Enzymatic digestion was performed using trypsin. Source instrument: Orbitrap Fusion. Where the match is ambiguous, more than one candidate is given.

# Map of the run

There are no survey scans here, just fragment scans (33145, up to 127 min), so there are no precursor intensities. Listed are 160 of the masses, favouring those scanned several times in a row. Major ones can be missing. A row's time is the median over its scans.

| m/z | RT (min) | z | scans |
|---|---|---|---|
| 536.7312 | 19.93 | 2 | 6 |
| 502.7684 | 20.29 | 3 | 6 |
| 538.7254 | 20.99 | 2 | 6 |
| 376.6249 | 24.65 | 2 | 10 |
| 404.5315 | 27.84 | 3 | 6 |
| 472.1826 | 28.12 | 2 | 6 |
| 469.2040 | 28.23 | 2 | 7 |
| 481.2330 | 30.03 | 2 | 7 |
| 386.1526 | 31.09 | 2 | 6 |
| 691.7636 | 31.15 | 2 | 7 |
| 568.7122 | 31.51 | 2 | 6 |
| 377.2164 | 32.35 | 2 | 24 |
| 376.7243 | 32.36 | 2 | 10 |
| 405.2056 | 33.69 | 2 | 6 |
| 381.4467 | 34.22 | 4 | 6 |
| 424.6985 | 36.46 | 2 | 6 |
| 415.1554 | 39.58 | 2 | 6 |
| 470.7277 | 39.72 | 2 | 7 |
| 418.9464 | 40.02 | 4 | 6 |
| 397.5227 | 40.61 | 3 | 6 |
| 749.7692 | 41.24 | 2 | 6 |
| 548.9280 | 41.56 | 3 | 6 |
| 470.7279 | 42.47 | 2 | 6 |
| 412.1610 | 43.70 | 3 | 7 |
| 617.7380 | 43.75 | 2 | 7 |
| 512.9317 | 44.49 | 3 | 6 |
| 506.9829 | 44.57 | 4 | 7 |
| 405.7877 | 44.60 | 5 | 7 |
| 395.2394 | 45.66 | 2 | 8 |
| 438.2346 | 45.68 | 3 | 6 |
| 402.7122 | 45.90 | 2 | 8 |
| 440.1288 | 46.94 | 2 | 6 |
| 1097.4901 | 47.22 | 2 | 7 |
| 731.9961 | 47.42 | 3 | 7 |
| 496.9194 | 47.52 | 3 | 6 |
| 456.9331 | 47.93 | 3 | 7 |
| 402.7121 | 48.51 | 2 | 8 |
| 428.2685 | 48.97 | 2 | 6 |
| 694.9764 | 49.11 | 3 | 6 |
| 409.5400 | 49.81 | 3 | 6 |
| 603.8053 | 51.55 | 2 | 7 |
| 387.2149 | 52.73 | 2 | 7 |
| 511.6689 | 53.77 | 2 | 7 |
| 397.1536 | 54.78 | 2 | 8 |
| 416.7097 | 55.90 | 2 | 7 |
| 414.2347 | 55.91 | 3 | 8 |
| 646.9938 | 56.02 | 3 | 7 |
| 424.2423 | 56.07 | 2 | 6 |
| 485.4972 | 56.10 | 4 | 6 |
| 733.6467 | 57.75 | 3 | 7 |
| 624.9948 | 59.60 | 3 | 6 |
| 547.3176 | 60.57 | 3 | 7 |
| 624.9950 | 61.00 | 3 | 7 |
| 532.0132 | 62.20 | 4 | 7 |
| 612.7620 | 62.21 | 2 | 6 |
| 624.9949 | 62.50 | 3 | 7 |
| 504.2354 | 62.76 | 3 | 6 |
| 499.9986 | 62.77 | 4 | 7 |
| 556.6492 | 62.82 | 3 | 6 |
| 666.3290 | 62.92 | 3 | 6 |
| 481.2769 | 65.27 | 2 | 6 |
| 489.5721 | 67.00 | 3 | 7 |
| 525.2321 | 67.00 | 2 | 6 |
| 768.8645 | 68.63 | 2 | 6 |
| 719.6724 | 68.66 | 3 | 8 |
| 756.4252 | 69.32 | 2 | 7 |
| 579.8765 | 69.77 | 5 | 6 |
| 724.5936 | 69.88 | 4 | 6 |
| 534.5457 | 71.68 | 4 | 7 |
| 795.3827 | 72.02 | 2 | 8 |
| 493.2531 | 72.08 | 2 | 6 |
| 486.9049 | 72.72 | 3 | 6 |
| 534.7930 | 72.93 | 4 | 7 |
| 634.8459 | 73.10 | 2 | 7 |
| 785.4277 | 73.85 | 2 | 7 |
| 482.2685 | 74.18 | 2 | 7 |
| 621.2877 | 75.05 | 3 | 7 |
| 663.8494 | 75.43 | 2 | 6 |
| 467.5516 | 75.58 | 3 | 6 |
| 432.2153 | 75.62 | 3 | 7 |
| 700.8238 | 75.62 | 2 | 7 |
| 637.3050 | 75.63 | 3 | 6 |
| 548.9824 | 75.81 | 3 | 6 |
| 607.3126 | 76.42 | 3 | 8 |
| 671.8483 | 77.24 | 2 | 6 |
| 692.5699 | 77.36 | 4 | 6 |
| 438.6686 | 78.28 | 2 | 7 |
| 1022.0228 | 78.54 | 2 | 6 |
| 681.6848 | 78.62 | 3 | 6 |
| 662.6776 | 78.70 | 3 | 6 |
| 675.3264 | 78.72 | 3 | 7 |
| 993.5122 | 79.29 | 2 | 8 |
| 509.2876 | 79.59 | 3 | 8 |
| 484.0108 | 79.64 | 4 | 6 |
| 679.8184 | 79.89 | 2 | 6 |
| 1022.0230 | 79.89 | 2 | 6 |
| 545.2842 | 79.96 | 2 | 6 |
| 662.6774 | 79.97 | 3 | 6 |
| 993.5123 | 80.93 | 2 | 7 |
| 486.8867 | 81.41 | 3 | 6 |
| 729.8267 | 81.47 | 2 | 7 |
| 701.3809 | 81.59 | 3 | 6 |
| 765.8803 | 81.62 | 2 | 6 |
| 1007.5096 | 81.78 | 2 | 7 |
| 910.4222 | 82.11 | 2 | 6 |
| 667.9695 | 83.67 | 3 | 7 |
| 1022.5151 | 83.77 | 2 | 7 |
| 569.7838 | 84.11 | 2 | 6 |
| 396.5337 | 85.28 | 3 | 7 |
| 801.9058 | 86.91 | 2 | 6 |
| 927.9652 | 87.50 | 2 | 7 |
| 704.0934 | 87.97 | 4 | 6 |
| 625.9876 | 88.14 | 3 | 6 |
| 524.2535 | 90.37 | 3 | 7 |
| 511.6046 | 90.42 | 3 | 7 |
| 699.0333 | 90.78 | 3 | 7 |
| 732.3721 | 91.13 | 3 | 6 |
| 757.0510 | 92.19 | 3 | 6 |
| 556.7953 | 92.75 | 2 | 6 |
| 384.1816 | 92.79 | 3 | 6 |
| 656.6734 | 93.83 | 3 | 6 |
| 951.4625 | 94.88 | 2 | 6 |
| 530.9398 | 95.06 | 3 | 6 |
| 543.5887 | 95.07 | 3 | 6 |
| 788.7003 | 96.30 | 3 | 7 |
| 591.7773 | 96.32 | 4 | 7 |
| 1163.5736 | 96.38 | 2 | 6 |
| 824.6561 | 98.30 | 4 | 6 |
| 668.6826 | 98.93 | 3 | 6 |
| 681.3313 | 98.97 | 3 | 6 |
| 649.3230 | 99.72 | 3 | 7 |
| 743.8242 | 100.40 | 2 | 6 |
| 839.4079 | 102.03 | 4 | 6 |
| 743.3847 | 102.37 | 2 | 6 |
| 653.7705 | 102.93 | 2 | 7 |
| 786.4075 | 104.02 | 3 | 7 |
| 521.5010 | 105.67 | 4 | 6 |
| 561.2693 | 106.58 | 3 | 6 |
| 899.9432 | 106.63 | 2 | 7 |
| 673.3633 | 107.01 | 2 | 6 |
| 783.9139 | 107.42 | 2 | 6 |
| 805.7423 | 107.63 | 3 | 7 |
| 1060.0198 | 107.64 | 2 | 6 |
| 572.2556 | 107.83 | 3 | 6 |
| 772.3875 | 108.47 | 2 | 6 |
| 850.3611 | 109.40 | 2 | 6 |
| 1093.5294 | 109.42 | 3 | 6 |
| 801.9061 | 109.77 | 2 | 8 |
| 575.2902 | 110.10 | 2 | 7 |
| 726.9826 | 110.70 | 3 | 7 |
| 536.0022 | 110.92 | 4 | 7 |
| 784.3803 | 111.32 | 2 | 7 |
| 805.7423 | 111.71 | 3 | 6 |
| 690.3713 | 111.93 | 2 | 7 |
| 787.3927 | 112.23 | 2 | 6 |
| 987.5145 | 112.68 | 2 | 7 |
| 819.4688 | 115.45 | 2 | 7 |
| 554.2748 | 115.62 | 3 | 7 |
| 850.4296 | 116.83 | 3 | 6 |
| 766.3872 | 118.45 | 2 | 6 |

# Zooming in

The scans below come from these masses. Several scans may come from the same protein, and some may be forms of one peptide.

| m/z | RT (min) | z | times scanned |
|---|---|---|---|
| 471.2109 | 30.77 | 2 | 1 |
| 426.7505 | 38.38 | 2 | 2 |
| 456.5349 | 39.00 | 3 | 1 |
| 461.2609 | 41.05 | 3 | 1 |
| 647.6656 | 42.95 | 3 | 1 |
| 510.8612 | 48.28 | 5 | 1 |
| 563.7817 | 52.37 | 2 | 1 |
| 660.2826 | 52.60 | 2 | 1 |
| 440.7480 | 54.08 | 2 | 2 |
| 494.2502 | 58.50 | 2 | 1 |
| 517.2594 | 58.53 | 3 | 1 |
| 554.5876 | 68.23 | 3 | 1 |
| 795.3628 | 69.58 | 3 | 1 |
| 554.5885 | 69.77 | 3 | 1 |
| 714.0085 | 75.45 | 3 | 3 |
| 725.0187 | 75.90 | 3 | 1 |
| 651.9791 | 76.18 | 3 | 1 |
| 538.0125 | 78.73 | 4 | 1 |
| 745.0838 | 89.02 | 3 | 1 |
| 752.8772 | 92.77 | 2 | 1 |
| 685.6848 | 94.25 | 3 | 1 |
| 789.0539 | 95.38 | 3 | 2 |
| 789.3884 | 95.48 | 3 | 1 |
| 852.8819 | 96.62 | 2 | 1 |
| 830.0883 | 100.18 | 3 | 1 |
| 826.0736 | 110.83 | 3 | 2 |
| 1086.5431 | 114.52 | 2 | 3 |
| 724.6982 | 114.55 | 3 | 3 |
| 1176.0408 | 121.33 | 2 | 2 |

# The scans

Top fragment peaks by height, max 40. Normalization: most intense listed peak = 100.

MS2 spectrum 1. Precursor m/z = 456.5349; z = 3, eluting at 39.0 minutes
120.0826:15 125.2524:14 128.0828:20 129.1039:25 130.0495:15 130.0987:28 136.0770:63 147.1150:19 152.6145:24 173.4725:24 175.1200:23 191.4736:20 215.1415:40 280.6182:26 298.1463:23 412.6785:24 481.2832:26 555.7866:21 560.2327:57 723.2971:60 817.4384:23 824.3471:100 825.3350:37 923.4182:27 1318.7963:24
Leading candidate: LEDSVTYHC[Carboxymethyl]SR
Chance of being right: 0.99
Matched peaks: 175.1200 [y1] | 560.2327 [y4] | 280.6182 [y4++] | 723.2971 [y5] | 824.3471 [y6] | 412.6785 [y6++] | 923.4182 [y7] | 215.1415 [a2] | 136.0770 [Imm-Y]

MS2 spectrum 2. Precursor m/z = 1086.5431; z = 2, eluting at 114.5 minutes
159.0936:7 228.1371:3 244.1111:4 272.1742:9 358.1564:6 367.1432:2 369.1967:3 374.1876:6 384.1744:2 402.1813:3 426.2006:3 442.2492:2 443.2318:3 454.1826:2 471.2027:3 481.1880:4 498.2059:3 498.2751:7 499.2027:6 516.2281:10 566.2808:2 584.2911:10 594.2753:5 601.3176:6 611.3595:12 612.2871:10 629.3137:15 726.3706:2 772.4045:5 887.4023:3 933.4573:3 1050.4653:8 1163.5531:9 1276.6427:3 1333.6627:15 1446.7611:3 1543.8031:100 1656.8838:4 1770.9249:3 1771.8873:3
Leading candidate: SAGWNIPIGLLYC[Carboxymethyl]DLPEPR
Chance of being right: 0.99
Matched peaks: 272.1742 [y2] | 498.2751 [y4] | 611.3595 [y5] | 887.4023 [y7] | 1050.4653 [y8] | 1163.5531 [y9] | 1276.6427 [y10] | 1333.6627 [y11] | 1446.7611 [y12] | 1543.8031 [y13] | 772.4045 [y13++] | 1656.8838 [y14] | 1770.9249 [y15] | 402.1813 [b4] | 516.2281 [b5] | 629.3137 [b6] | 726.3706 [b7] | 1771.8873 [b16] | 384.1744 [b4-H2O] | 499.2027 [b5-NH3] | 612.2871 [b6-NH3] | 374.1876 [a4] | 601.3176 [a6] | 228.1371 [NI internal] | 244.1111 [GW internal] | 358.1564 [GWN internal] | 159.0936 [Imm-W]

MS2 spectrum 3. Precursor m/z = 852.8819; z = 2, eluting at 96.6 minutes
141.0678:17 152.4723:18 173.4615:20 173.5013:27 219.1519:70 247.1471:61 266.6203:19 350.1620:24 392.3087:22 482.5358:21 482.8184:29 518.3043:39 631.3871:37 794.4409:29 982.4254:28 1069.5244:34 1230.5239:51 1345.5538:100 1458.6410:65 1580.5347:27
Leading candidate: VFLDC[Carboxymethyl]C[Carboxymethyl]NYITELR
Chance of being right: 0.90
Matched peaks: 518.3043 [y4] | 631.3871 [y5] | 794.4409 [y6] | 1230.5239 [y9] | 1345.5538 [y10] | 1458.6410 [y11] | 247.1471 [b2] | 219.1519 [a2]

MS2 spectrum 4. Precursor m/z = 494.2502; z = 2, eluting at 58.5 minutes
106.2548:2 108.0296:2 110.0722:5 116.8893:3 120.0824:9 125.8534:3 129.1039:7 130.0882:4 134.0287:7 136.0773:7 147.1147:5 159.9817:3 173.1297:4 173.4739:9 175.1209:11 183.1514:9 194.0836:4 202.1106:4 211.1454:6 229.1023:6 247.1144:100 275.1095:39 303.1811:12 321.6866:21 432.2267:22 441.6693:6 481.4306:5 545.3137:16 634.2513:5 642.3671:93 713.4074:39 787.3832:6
Leading candidate: C[Carboxymethyl]LAPLEGAR
Chance of being right: 0.99
Matched peaks: 175.1209 [y1] | 303.1811 [y3] | 432.2267 [y4] | 545.3137 [y5] | 642.3671 [y6] | 321.6866 [y6++] | 713.4074 [y7] | 275.1095 [b2] | 134.0287 [a1] | 247.1144 [a2] | 183.1514 [PL-CO internal] | 211.1454 [PL internal]

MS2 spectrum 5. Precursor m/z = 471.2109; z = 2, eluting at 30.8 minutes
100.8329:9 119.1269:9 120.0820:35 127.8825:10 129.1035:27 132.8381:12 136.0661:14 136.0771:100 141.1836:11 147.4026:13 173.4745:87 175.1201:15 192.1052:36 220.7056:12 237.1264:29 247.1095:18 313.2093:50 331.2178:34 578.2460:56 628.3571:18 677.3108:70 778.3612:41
Leading candidate: YTVNQC[Carboxymethyl]R
Chance of being right: 0.85
Alternative assignments: other (prob. 0.15)
Matched peaks: 175.1201 [y1] | 578.2460 [y4] | 677.3108 [y5] | 778.3612 [y6] | 247.1095 [b2-H2O] | 237.1264 [a2] | 136.0771 [Imm-Y]

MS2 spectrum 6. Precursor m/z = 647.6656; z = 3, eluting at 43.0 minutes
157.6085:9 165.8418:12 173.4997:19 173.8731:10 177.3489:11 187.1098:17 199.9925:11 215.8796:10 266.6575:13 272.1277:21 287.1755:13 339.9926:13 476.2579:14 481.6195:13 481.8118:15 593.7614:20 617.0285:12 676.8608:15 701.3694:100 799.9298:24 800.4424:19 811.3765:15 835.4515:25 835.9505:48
Leading candidate: GDVAFVK[Carboxymethyl]HQTVPQNTGGK
Chance of being right: 0.35
Alternative assignments: other (prob. 0.65)
Matched peaks: 476.2579 [y5] | 701.3694 [y7] | 800.4424 [y8] | 676.8608 [y12++] | 799.9298 [y14++] | 835.4515 [y15++] | 272.1277 [b3] | 187.1098 [y2-NH3] | 835.9505 [y15++ iso1]

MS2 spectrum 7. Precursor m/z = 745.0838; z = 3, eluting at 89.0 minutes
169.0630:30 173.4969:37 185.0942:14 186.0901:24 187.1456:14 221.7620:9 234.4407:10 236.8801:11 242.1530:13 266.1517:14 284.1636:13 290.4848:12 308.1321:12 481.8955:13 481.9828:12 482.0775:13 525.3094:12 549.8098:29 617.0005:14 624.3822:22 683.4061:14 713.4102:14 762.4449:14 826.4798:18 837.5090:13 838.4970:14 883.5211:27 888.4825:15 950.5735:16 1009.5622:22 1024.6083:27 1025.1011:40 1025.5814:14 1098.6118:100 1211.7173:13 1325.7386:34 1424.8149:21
Leading candidate: GQPSVLQVVNLPIVERPVC[Carboxymethyl]K
Chance of being right: 0.90
Matched peaks: 308.1321 [y2] | 1098.6118 [y9] | 549.8098 [y9++] | 1325.7386 [y11] | 1424.8149 [y12] | 762.4449 [y13++] | 826.4798 [y14++] | 186.0901 [b2] | 169.0630 [b2-NH3] | 266.1517 [PSV-H2O internal] | 284.1636 [PSV internal] | 525.3094 [PSVLQ internal] | 624.3822 [PSVLQV internal]

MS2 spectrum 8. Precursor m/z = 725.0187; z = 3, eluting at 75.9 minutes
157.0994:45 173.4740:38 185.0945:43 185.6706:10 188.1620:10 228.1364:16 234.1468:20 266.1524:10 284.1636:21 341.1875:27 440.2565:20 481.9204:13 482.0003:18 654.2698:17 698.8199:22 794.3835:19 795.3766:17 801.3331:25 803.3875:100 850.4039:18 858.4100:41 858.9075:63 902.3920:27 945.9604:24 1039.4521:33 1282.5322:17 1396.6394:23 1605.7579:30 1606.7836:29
Leading candidate: SPVGVQPILNEHTFC[Carboxymethyl]AGMSK
Chance of being right: 0.99
Matched peaks: 234.1468 [y2] | 654.2698 [y6] | 801.3331 [y7] | 902.3920 [y8] | 1039.4521 [y9] | 1282.5322 [y11] | 1605.7579 [y14] | 803.3875 [y14++] | 185.0945 [b2] | 284.1636 [b3] | 341.1875 [b4] | 440.2565 [b5] | 794.3835 [y14-H2O++] | 858.4100 [y15-H2O++] | 858.9075 [y15-NH3++] | 266.1524 [b3-H2O] | 157.0994 [a2] | 228.1364 [VQ internal]

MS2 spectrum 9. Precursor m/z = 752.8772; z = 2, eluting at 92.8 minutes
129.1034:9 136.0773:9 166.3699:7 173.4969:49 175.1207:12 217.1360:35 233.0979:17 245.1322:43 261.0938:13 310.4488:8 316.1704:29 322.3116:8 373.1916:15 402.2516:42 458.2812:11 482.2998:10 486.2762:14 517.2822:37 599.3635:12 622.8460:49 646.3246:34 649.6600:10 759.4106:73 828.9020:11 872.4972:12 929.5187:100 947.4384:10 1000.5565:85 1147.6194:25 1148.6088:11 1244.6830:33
Leading candidate: VC[Carboxymethyl]PFAGILEN[Deamidated]GAVR
Chance of being right: 0.99
Matched peaks: 175.1207 [y1] | 402.2516 [y4] | 517.2822 [y5] | 646.3246 [y6] | 759.4106 [y7] | 872.4972 [y8] | 929.5187 [y9] | 1000.5565 [y10] | 1147.6194 [y11] | 1244.6830 [y12] | 622.8460 [y12++] | 261.0938 [b2] | 233.0979 [a2] | 217.1360 [PF-CO internal] | 245.1322 [PF internal] | 316.1704 [PFA internal] | 373.1916 [PFAG internal] | 486.2762 [PFAGI internal] | 599.3635 [PFAGIL internal]

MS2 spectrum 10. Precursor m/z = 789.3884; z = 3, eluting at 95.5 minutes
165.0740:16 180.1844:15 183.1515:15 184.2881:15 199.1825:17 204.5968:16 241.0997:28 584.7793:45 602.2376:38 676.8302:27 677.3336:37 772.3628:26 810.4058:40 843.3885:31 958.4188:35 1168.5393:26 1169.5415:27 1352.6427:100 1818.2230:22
Leading candidate: LLQDEFPGIPSPLDAAVEC[Carboxymethyl]HR selected as M+1
Chance of being right: 0.90
Matched peaks: 602.2376 [y4] | 772.3628 [y6] | 843.3885 [y7] | 958.4188 [y8] | 1168.5393 [y10] | 584.7793 [y10++] | 1352.6427 [y12] | 676.8302 [y12++] | 810.4058 [y15++] | 199.1825 [a2] | 677.3336 [y12++ iso1] | 1169.5415 [y10 iso1]

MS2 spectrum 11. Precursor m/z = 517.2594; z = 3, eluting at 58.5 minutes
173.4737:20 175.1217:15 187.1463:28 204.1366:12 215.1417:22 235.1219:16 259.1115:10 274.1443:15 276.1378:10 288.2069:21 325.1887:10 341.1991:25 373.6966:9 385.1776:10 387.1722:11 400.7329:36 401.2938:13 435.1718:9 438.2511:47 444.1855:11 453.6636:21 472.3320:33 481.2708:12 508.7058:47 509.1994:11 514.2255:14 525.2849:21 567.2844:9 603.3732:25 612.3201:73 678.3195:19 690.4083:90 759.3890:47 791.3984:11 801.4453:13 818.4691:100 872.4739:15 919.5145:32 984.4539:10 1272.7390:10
Leading candidate: SK[Carboxymethyl]EFQLFSSPHGK
Chance of being right: 0.75
Alternative assignments: other (prob. 0.25)
Matched peaks: 204.1366 [y2] | 341.1991 [y3] | 438.2511 [y4] | 525.2849 [y5] | 612.3201 [y6] | 759.3890 [y7] | 872.4739 [y8] | 274.1443 [b2] | 678.3195 [b5] | 791.3984 [b6] | 385.1776 [b3-H2O]

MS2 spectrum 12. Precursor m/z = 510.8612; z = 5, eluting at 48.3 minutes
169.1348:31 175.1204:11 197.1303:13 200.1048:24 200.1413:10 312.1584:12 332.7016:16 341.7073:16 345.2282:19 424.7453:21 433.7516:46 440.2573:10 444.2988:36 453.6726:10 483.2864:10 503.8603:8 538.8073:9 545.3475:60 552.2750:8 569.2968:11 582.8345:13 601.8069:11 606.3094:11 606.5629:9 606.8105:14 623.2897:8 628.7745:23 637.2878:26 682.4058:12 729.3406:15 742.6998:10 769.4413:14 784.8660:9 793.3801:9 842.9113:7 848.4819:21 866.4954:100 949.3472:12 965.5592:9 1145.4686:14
Leading candidate: KPVDEYKDC[Carboxymethyl]HLAQVPSHTVVAR
Chance of being right: 0.99
Matched peaks: 175.1204 [y1] | 345.2282 [y3] | 444.2988 [y4] | 545.3475 [y5] | 682.4058 [y6] | 341.7073 [y6++] | 769.4413 [y7] | 866.4954 [y8] | 433.7516 [y8++] | 965.5592 [y9] | 483.2864 [y9++] | 582.8345 [y11++] | 742.6998 [y19+++] | 440.2573 [b4] | 569.2968 [b5] | 637.2878 [b10++] | 729.3406 [b12++] | 793.3801 [b13++] | 842.9113 [b14++] | 332.7016 [y6-H2O++] | 848.4819 [y8-H2O] | 424.7453 [y8-H2O++] | 538.8073 [y10-NH3++] | 552.2750 [b5-NH3] | 628.7745 [b10-NH3++] | 784.8660 [b13-NH3++] | 169.1348 [PV-CO internal] | 197.1303 [PV internal] | 200.1048 [AQ internal] | 312.1584 [PVD internal]

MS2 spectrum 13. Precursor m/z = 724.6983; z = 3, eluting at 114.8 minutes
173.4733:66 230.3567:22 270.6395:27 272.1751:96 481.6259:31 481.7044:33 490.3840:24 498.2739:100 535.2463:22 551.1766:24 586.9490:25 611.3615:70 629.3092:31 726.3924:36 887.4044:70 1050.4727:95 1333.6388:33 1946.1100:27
Same neutral mass as scan 2, at another charge and at about the same time. Shared peaks include scan 2's b6, y2, y4, y5, y7, y8 and y11.
Leading candidate: SAGWNIPIGLLYC[Carboxymethyl]DLPEPR
Chance of being right: 0.90
Matched peaks: 272.1751 [y2] | 498.2739 [y4] | 611.3615 [y5] | 726.3924 [y6] | 887.4044 [y7] | 1050.4727 [y8] | 1333.6388 [y11] | 629.3092 [b6]

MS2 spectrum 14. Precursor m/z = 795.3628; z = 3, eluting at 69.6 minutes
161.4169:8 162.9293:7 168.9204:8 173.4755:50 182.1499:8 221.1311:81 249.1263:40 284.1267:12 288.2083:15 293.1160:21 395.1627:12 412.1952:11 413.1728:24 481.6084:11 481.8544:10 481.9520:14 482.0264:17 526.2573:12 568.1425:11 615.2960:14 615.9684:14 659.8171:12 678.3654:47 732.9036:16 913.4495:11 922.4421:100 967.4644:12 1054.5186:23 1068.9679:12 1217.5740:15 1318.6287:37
Leading candidate: TFYEPGEEITYSC[Carboxymethyl]KPGYVSR
Chance of being right: 0.90
Matched peaks: 678.3654 [y6] | 1054.5186 [y9] | 1217.5740 [y10] | 1318.6287 [y11] | 659.8171 [y11++] | 922.4421 [y16++] | 249.1263 [b2] | 412.1952 [b3] | 221.1311 [a2] | 284.1267 [EPG internal] | 293.1160 [YE internal] | 413.1728 [EPGE internal] | 526.2573 [PGEEI internal]

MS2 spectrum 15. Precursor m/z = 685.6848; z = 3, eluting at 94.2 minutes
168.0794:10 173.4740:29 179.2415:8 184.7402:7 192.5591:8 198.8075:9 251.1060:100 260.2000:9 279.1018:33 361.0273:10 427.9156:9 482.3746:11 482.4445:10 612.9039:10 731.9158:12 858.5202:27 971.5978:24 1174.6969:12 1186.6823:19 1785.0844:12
Leading candidate: DYVSQFEGSALGK[Carboxymethyl]QLNLK
Chance of being right: 0.35
Alternative assignments: other (prob. 0.65)
Matched peaks: 260.2000 [y2] | 858.5202 [y7] | 971.5978 [y8] | 1186.6823 [y11] | 731.9158 [y13++] | 279.1018 [b2] | 251.1060 [a2]

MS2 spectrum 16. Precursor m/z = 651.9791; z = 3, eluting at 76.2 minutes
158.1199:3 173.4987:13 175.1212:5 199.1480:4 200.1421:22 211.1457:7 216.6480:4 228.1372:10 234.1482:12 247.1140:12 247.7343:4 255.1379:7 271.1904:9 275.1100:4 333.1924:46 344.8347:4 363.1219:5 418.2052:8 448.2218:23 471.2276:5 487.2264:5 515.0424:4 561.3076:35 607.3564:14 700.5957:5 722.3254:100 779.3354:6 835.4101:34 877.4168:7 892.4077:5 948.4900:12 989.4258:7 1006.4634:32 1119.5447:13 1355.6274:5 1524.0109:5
Leading candidate: NLNEKDYELLC[Carboxymethyl]LDGTR
Chance of being right: 0.99
Matched peaks: 175.1212 [y1] | 333.1924 [y3] | 448.2218 [y4] | 561.3076 [y5] | 722.3254 [y6] | 835.4101 [y7] | 418.2052 [y7++] | 948.4900 [y8] | 1355.6274 [y11] | 228.1372 [b2] | 471.2276 [b4] | 877.4168 [b7] | 1006.4634 [b8] | 1119.5447 [b9] | 989.4258 [b8-NH3] | 200.1421 [a2] | 247.1140 [LC[Carboxymethyl]-CO internal] | 275.1100 [LC[Carboxymethyl] internal]

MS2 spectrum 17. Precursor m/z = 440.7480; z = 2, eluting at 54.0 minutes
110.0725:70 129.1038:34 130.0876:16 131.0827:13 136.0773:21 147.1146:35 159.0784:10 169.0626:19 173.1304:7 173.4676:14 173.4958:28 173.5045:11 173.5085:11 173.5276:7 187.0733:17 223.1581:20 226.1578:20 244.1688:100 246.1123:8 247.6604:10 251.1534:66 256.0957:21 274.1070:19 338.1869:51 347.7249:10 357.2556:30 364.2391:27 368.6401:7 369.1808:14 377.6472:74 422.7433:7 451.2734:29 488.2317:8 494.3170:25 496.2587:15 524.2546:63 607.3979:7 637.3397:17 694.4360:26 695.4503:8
Leading candidate: [Formyl]-SASLHLPK
Chance of being right: 0.80
Alternative assignments: S[Formyl]ASLHLPK (prob. 0.05)
Positional isomers that this scan does not fully resolve.
Matched peaks (top candidate): 147.1146 [y1] | 244.1688 [y2] | 357.2556 [y3] | 494.3170 [y4] | 247.6604 [y4++] | 607.3979 [y5] | 694.4360 [y6] | 347.7249 [y6++] | 187.0733 [b2] | 274.1070 [b3] | 524.2546 [b5] | 637.3397 [b6] | 129.1038 [y1-H2O] | 130.0876 [y1-NH3] | 226.1578 [y2-H2O] | 169.0626 [b2-H2O] | 256.0957 [b3-H2O] | 369.1808 [b4-H2O] | 159.0784 [a2] | 246.1123 [a3] | 496.2587 [a5] | 223.1581 [LH-CO internal] | 251.1534 [LH internal] | 338.1869 [SLH internal] | 364.2391 [LHL internal] | 451.2734 [SLHL internal] | 110.0725 [Imm-H]

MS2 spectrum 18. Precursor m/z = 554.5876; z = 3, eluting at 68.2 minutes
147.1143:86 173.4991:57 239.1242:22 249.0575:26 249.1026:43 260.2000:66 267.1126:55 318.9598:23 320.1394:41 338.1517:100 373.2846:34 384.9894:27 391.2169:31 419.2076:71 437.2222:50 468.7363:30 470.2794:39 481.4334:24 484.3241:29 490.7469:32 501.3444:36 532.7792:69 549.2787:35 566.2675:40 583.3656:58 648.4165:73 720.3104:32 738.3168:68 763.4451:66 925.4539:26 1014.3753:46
Leading candidate: EHAVEGDC[Carboxymethyl]DFQLLK
Chance of being right: 0.99
Matched peaks: 147.1143 [y1] | 260.2000 [y2] | 373.2846 [y3] | 501.3444 [y4] | 648.4165 [y5] | 763.4451 [y6] | 267.1126 [b2] | 338.1517 [b3] | 437.2222 [b4] | 566.2675 [b5] | 738.3168 [b7] | 1014.3753 [b9] | 484.3241 [y4-NH3] | 249.1026 [b2-H2O] | 320.1394 [b3-H2O] | 419.2076 [b4-H2O] | 720.3104 [b7-H2O]

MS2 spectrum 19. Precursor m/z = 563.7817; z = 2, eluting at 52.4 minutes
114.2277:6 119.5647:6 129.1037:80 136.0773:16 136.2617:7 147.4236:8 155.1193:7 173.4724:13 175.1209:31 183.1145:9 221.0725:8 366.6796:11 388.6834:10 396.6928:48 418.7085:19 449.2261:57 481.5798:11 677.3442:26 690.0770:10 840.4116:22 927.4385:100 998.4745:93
Leading candidate: KASYLDC[Carboxymethyl]IR
Chance of being right: 0.98
Matched peaks: 175.1209 [y1] | 449.2261 [y3] | 927.4385 [y7] | 998.4745 [y8] | 183.1145 [b2-NH3] | 136.0773 [Imm-Y]

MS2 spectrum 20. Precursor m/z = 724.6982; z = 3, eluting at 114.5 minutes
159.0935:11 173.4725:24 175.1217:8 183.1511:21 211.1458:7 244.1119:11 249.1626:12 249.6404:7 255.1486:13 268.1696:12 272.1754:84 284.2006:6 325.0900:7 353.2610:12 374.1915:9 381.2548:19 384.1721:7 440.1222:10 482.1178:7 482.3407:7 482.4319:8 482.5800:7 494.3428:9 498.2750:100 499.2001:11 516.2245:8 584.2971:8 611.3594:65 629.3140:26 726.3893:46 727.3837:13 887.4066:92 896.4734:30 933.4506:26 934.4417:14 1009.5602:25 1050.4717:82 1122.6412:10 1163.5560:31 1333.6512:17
The same precursor as scan 13 and at about the same time. Shared peaks include that scan's b6, y2, y4, y5, y6, y7, y8 and y11.
Leading candidate: SAGWNIPIGLLYC[Carboxymethyl]DLPEPR
Chance of being right: 0.99
Matched peaks: 175.1217 [y1] | 272.1754 [y2] | 498.2750 [y4] | 249.6404 [y4++] | 611.3594 [y5] | 726.3893 [y6] | 887.4066 [y7] | 1050.4717 [y8] | 1163.5560 [y9] | 1333.6512 [y11] | 516.2245 [b5] | 629.3140 [b6] | 896.4734 [b9] | 1009.5602 [b10] | 1122.6412 [b11] | 255.1486 [y2-NH3] | 384.1721 [b4-H2O] | 499.2001 [b5-NH3] | 183.1511 [IP-CO internal] | 211.1458 [IP internal] | 244.1119 [GW internal] | 268.1696 [PIG internal] | 284.2006 [IGL internal] | 325.0900 [YC[Carboxymethyl] internal] | 381.2548 [IPIG internal] | 494.3428 [PIGLL internal] | 159.0935 [Imm-W]

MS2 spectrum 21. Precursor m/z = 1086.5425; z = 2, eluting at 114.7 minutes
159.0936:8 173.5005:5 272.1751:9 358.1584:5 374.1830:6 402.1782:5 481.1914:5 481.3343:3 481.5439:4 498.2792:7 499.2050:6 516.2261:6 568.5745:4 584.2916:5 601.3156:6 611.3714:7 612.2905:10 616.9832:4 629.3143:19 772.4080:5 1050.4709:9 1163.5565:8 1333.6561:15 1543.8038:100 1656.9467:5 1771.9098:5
The same precursor as scan 2 and at about the same time. Recurring here: scan 2's b16, y2, y4, y8, y9, y11, y13 and y13++.
Leading candidate: SAGWNIPIGLLYC[Carboxymethyl]DLPEPR
Chance of being right: 0.90
Matched peaks: 272.1751 [y2] | 498.2792 [y4] | 1050.4709 [y8] | 1163.5565 [y9] | 1333.6561 [y11] | 1543.8038 [y13] | 772.4080 [y13++] | 402.1782 [b4] | 516.2261 [b5] | 629.3143 [b6] | 1771.9098 [b16] | 499.2050 [b5-NH3] | 612.2905 [b6-NH3] | 601.3156 [a6] | 358.1584 [GWN internal] | 159.0936 [Imm-W]

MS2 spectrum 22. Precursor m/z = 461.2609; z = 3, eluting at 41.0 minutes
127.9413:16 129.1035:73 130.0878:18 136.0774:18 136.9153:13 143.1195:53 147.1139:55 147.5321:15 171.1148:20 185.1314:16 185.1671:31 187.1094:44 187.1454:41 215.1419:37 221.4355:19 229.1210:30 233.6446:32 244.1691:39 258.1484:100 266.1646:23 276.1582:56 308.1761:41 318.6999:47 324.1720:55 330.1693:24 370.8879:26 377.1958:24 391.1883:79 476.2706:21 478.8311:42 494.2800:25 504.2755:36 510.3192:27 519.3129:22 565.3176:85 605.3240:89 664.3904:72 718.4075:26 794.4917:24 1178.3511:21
Leading candidate: AVHK[Carboxymethyl]AVLTIDEK
Chance of being right: 0.75
Alternative assignments: other (prob. 0.25)
Matched peaks: 147.1139 [y1] | 276.1582 [y2] | 391.1883 [y3] | 504.2755 [y4] | 605.3240 [y5] | 718.4075 [y6] | 171.1148 [b2] | 308.1761 [b3] | 494.2800 [b4] | 565.3176 [b5] | 664.3904 [b6] | 129.1035 [y1-H2O] | 130.0878 [y1-NH3] | 258.1484 [y2-H2O] | 476.2706 [b4-H2O] | 143.1195 [a2] | 187.1454 [LT-CO internal] | 215.1419 [LT internal] | 229.1210 [ID internal] | 324.1720 [HK[Carboxymethyl] internal] | 330.1693 [TID internal]

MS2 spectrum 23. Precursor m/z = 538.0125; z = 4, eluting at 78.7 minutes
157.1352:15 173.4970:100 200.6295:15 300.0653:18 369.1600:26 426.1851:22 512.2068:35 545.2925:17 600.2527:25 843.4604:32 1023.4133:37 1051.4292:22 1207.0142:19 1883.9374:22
Leading candidate: IFFHLNAVALGDGGHYTC[Carboxymethyl]R
Chance of being right: 0.90
Matched peaks: 600.2527 [y4] | 369.1600 [y5++] | 426.1851 [y7++] | 1023.4133 [y9] | 512.2068 [y9++] | 545.2925 [b4] | 843.4604 [b7]

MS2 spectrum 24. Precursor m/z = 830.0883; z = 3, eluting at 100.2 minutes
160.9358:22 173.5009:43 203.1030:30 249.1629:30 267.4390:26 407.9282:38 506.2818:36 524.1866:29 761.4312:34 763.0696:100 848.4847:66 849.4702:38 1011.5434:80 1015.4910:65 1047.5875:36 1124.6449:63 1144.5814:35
Leading candidate: TTPPVLDSDGSFFLYSK[Carboxymethyl]LTVDK
Chance of being right: 0.35
Alternative assignments: other (prob. 0.65)
Matched peaks: 761.4312 [y6] | 848.4847 [y7] | 1011.5434 [y8] | 203.1030 [b2]

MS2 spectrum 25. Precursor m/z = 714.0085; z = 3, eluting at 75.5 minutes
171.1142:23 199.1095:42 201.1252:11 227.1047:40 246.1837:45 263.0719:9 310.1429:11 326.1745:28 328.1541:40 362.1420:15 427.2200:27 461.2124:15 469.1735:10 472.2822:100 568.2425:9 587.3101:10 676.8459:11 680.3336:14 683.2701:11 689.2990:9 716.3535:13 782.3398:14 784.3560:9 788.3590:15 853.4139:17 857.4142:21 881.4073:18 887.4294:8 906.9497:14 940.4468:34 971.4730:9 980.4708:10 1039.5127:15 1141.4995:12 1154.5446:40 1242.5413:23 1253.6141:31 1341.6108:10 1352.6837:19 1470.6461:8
Leading candidate: TPEVTC[Carboxymethyl]VVVDVSHEDPEVK
Chance of being right: 0.99
Matched peaks: 246.1837 [y2] | 472.2822 [y4] | 587.3101 [y5] | 716.3535 [y6] | 853.4139 [y7] | 940.4468 [y8] | 1039.5127 [y9] | 1154.5446 [y10] | 1253.6141 [y11] | 1352.6837 [y12] | 676.8459 [y12++] | 857.4142 [y15++] | 906.9497 [y16++] | 971.4730 [y17++] | 680.3336 [y18+++] | 199.1095 [b2] | 328.1541 [b3] | 427.2200 [b4] | 788.3590 [b7] | 887.4294 [b8] | 310.1429 [b3-H2O] | 171.1142 [a2] | 201.1252 [VT internal] | 227.1047 [PE internal] | 263.0719 [TC[Carboxymethyl] internal] | 326.1745 [PEV internal] | 362.1420 [VTC[Carboxymethyl] internal] | 461.2124 [VTC[Carboxymethyl]V internal] | 469.1735 [SHED internal]

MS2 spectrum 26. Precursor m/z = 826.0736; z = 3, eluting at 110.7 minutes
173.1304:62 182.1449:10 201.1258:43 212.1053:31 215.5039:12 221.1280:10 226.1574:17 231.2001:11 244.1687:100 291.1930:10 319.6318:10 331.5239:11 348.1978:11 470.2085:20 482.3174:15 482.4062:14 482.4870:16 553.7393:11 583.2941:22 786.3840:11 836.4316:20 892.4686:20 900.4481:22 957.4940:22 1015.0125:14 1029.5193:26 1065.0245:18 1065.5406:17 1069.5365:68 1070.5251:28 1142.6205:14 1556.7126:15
Leading candidate: SLFTDLEAENDVLHC[Carboxymethyl]VAFAVPK
Chance of being right: 0.90
Matched peaks: 244.1687 [y2] | 892.4686 [y8] | 1029.5193 [y9] | 1142.6205 [y10] | 900.4481 [y16++] | 1065.0245 [y19++] | 201.1258 [b2] | 348.1978 [b3] | 226.1574 [y2-H2O] | 173.1304 [a2]

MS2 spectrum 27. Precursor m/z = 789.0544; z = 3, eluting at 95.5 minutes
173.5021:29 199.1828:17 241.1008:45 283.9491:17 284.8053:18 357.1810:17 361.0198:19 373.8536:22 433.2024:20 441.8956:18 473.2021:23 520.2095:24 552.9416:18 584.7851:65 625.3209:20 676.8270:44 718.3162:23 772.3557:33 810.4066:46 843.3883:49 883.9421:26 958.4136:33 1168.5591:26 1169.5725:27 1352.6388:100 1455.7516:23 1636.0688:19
Leading candidate: LLQDEFPGIPSPLDAAVEC[Carboxymethyl]HR
Chance of being right: 0.90
Matched peaks: 473.2021 [y3] | 772.3557 [y6] | 843.3883 [y7] | 958.4136 [y8] | 1168.5591 [y10] | 584.7851 [y10++] | 1352.6388 [y12] | 676.8270 [y12++] | 810.4066 [y15++] | 883.9421 [y16++] | 199.1828 [a2] | 357.1810 [LQD internal] | 520.2095 [QDEF internal] | 1169.5725 [y10 iso1]

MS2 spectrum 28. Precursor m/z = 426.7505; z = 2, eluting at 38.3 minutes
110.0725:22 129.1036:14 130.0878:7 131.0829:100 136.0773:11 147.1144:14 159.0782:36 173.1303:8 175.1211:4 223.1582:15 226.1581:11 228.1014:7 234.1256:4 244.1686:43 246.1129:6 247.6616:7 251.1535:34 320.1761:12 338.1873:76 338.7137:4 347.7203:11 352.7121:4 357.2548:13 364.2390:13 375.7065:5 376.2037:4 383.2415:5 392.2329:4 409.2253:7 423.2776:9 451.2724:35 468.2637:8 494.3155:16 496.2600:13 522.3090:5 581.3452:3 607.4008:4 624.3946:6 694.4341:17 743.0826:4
Leading candidate: SASLHLPK
Chance of being right: 0.99
Matched peaks: 147.1144 [y1] | 244.1686 [y2] | 357.2548 [y3] | 494.3155 [y4] | 247.6616 [y4++] | 607.4008 [y5] | 694.4341 [y6] | 347.7203 [y6++] | 383.2415 [y7++] | 159.0782 [b2] | 246.1129 [b3] | 496.2600 [b5] | 129.1036 [y1-H2O] | 130.0878 [y1-NH3] | 226.1581 [y2-H2O] | 338.7137 [y6-H2O++] | 228.1014 [b3-H2O] | 131.0829 [a2] | 468.2637 [a5] | 223.1582 [LH-CO internal] | 251.1535 [LH internal] | 320.1761 [SLH-H2O internal] | 338.1873 [SLH internal] | 364.2390 [LHL internal] | 409.2253 [ASLH internal] | 451.2724 [SLHL internal] | 110.0725 [Imm-H]

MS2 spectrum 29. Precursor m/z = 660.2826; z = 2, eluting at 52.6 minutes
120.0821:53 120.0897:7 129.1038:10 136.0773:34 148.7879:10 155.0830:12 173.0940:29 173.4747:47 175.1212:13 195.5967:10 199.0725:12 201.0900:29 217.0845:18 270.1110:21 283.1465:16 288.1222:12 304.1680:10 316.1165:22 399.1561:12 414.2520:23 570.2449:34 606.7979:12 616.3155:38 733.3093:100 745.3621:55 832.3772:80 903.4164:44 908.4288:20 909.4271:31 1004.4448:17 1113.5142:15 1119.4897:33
Leading candidate: AEDTAVYYC[Carboxymethyl]AR
Chance of being right: 0.99
Matched peaks: 175.1212 [y1] | 570.2449 [y4] | 733.3093 [y5] | 832.3772 [y6] | 903.4164 [y7] | 1119.4897 [y9] | 201.0900 [b2] | 316.1165 [b3] | 399.1561 [b4-H2O] | 173.0940 [a2] | 288.1222 [a3] | 199.0725 [DT-H2O internal] | 217.0845 [DT internal] | 136.0773 [Imm-Y]

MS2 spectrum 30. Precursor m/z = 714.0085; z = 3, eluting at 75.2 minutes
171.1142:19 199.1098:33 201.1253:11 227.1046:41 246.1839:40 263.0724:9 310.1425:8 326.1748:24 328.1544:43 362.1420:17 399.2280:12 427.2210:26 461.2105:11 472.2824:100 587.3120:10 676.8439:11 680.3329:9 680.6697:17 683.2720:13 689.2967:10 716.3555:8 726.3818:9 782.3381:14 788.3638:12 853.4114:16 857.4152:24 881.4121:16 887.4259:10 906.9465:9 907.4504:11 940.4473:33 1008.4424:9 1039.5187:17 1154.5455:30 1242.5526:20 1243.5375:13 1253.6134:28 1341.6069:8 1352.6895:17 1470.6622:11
The same precursor as scan 25 and at about the same time. Shared peaks include that scan's y9, y10, y11, y12, y12++, y15++, y16++ and y18+++.
Leading candidate: TPEVTC[Carboxymethyl]VVVDVSHEDPEVK
Chance of being right: 0.99
Matched peaks: 246.1839 [y2] | 472.2824 [y4] | 587.3120 [y5] | 716.3555 [y6] | 853.4114 [y7] | 940.4473 [y8] | 1039.5187 [y9] | 1154.5455 [y10] | 1253.6134 [y11] | 1352.6895 [y12] | 676.8439 [y12++] | 726.3818 [y13++] | 857.4152 [y15++] | 906.9465 [y16++] | 680.3329 [y18+++] | 199.1098 [b2] | 328.1544 [b3] | 427.2210 [b4] | 689.2967 [b6] | 788.3638 [b7] | 887.4259 [b8] | 310.1425 [b3-H2O] | 171.1142 [a2] | 399.2280 [a4] | 201.1253 [VT internal] | 227.1046 [PE internal] | 263.0724 [TC[Carboxymethyl] internal] | 326.1748 [PEV internal] | 362.1420 [VTC[Carboxymethyl] internal] | 461.2105 [VTC[Carboxymethyl]V internal] | 680.6697 [y18+++ iso1] | 907.4504 [y16++ iso1]

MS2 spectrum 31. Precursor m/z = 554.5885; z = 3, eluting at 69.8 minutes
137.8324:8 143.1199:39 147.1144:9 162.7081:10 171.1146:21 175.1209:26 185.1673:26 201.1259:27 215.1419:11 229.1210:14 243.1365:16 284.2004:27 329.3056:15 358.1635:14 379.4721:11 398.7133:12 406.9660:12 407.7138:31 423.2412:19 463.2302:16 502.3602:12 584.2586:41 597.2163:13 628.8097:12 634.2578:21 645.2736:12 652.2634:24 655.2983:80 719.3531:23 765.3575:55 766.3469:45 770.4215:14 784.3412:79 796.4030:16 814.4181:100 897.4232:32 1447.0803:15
Leading candidate: KC[Carboxymethyl]STSSLLEAC[Carboxymethyl]TFR
Chance of being right: 0.99
Matched peaks: 175.1209 [y1] | 423.2412 [y3] | 584.2586 [y4] | 655.2983 [y5] | 784.3412 [y6] | 897.4232 [y7] | 652.2634 [b6] | 765.3575 [b7] | 634.2578 [b6-H2O]

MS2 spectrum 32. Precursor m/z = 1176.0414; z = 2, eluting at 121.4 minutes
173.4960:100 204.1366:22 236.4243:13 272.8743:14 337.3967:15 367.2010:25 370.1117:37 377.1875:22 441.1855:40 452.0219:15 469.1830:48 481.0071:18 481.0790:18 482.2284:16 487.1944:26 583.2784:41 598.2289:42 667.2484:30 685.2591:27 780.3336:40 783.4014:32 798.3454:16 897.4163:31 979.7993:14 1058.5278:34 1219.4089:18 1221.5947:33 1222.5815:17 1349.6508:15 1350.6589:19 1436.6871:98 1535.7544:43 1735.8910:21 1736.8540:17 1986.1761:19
Leading candidate: EPC[Carboxymethyl]VESLVSQYFQTVTDYGK
Chance of being right: 0.99
Matched peaks: 204.1366 [y2] | 367.2010 [y3] | 482.2284 [y4] | 583.2784 [y5] | 783.4014 [y7] | 1058.5278 [y9] | 1221.5947 [y10] | 1349.6508 [y11] | 1436.6871 [y12] | 1535.7544 [y13] | 487.1944 [b4] | 370.1117 [b3-H2O] | 469.1830 [b4-H2O] | 598.2289 [b5-H2O] | 685.2591 [b6-H2O] | 798.3454 [b7-H2O] | 897.4163 [b8-H2O] | 377.1875 [FQT internal] | 1350.6589 [y11 iso1]

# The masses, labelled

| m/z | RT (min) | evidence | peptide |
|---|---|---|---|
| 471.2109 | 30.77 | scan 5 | YTVNQC[Carboxymethyl]R |
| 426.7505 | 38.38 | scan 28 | SASLHLPK |
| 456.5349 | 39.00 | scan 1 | LEDSVTYHC[Carboxymethyl]SR |
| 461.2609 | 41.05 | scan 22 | AVHK[Carboxymethyl]AVLTIDEK (uncertain) |
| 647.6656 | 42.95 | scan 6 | GDVAFVK[Carboxymethyl]HQTVPQNTGGK (only a guess) |
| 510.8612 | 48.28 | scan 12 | KPVDEYKDC[Carboxymethyl]HLAQVPSHTVVAR |
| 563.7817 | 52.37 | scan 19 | KASYLDC[Carboxymethyl]IR |
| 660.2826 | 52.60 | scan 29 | AEDTAVYYC[Carboxymethyl]AR |
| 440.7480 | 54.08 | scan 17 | [Formyl]-SASLHLPK (site uncertain) |
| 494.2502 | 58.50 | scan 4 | C[Carboxymethyl]LAPLEGAR |
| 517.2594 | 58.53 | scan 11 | SK[Carboxymethyl]EFQLFSSPHGK (uncertain) |
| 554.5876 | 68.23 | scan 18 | EHAVEGDC[Carboxymethyl]DFQLLK |
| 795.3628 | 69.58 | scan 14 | TFYEPGEEITYSC[Carboxymethyl]KPGYVSR |
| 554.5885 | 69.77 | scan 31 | KC[Carboxymethyl]STSSLLEAC[Carboxymethyl]TFR |
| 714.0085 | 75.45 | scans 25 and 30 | TPEVTC[Carboxymethyl]VVVDVSHEDPEVK |
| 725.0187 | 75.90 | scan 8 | SPVGVQPILNEHTFC[Carboxymethyl]AGMSK |
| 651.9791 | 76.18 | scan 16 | NLNEKDYELLC[Carboxymethyl]LDGTR |
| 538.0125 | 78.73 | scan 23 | IFFHLNAVALGDGGHYTC[Carboxymethyl]R |
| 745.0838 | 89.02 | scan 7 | GQPSVLQVVNLPIVERPVC[Carboxymethyl]K |
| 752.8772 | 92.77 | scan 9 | VC[Carboxymethyl]PFAGILEN[Deamidated]GAVR |
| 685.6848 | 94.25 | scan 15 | DYVSQFEGSALGK[Carboxymethyl]QLNLK (only a guess) |
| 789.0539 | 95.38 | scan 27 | LLQDEFPGIPSPLDAAVEC[Carboxymethyl]HR |
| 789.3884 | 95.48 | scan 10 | LLQDEFPGIPSPLDAAVEC[Carboxymethyl]HR selected as M+1 |
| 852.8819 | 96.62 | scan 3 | VFLDC[Carboxymethyl]C[Carboxymethyl]NYITELR |
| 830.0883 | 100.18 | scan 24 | TTPPVLDSDGSFFLYSK[Carboxymethyl]LTVDK (only a guess) |
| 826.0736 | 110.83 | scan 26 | SLFTDLEAENDVLHC[Carboxymethyl]VAFAVPK |
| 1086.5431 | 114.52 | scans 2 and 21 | SAGWNIPIGLLYC[Carboxymethyl]DLPEPR |
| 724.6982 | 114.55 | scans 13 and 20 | SAGWNIPIGLLYC[Carboxymethyl]DLPEPR |
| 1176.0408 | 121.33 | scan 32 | EPC[Carboxymethyl]VESLVSQYFQTVTDYGK |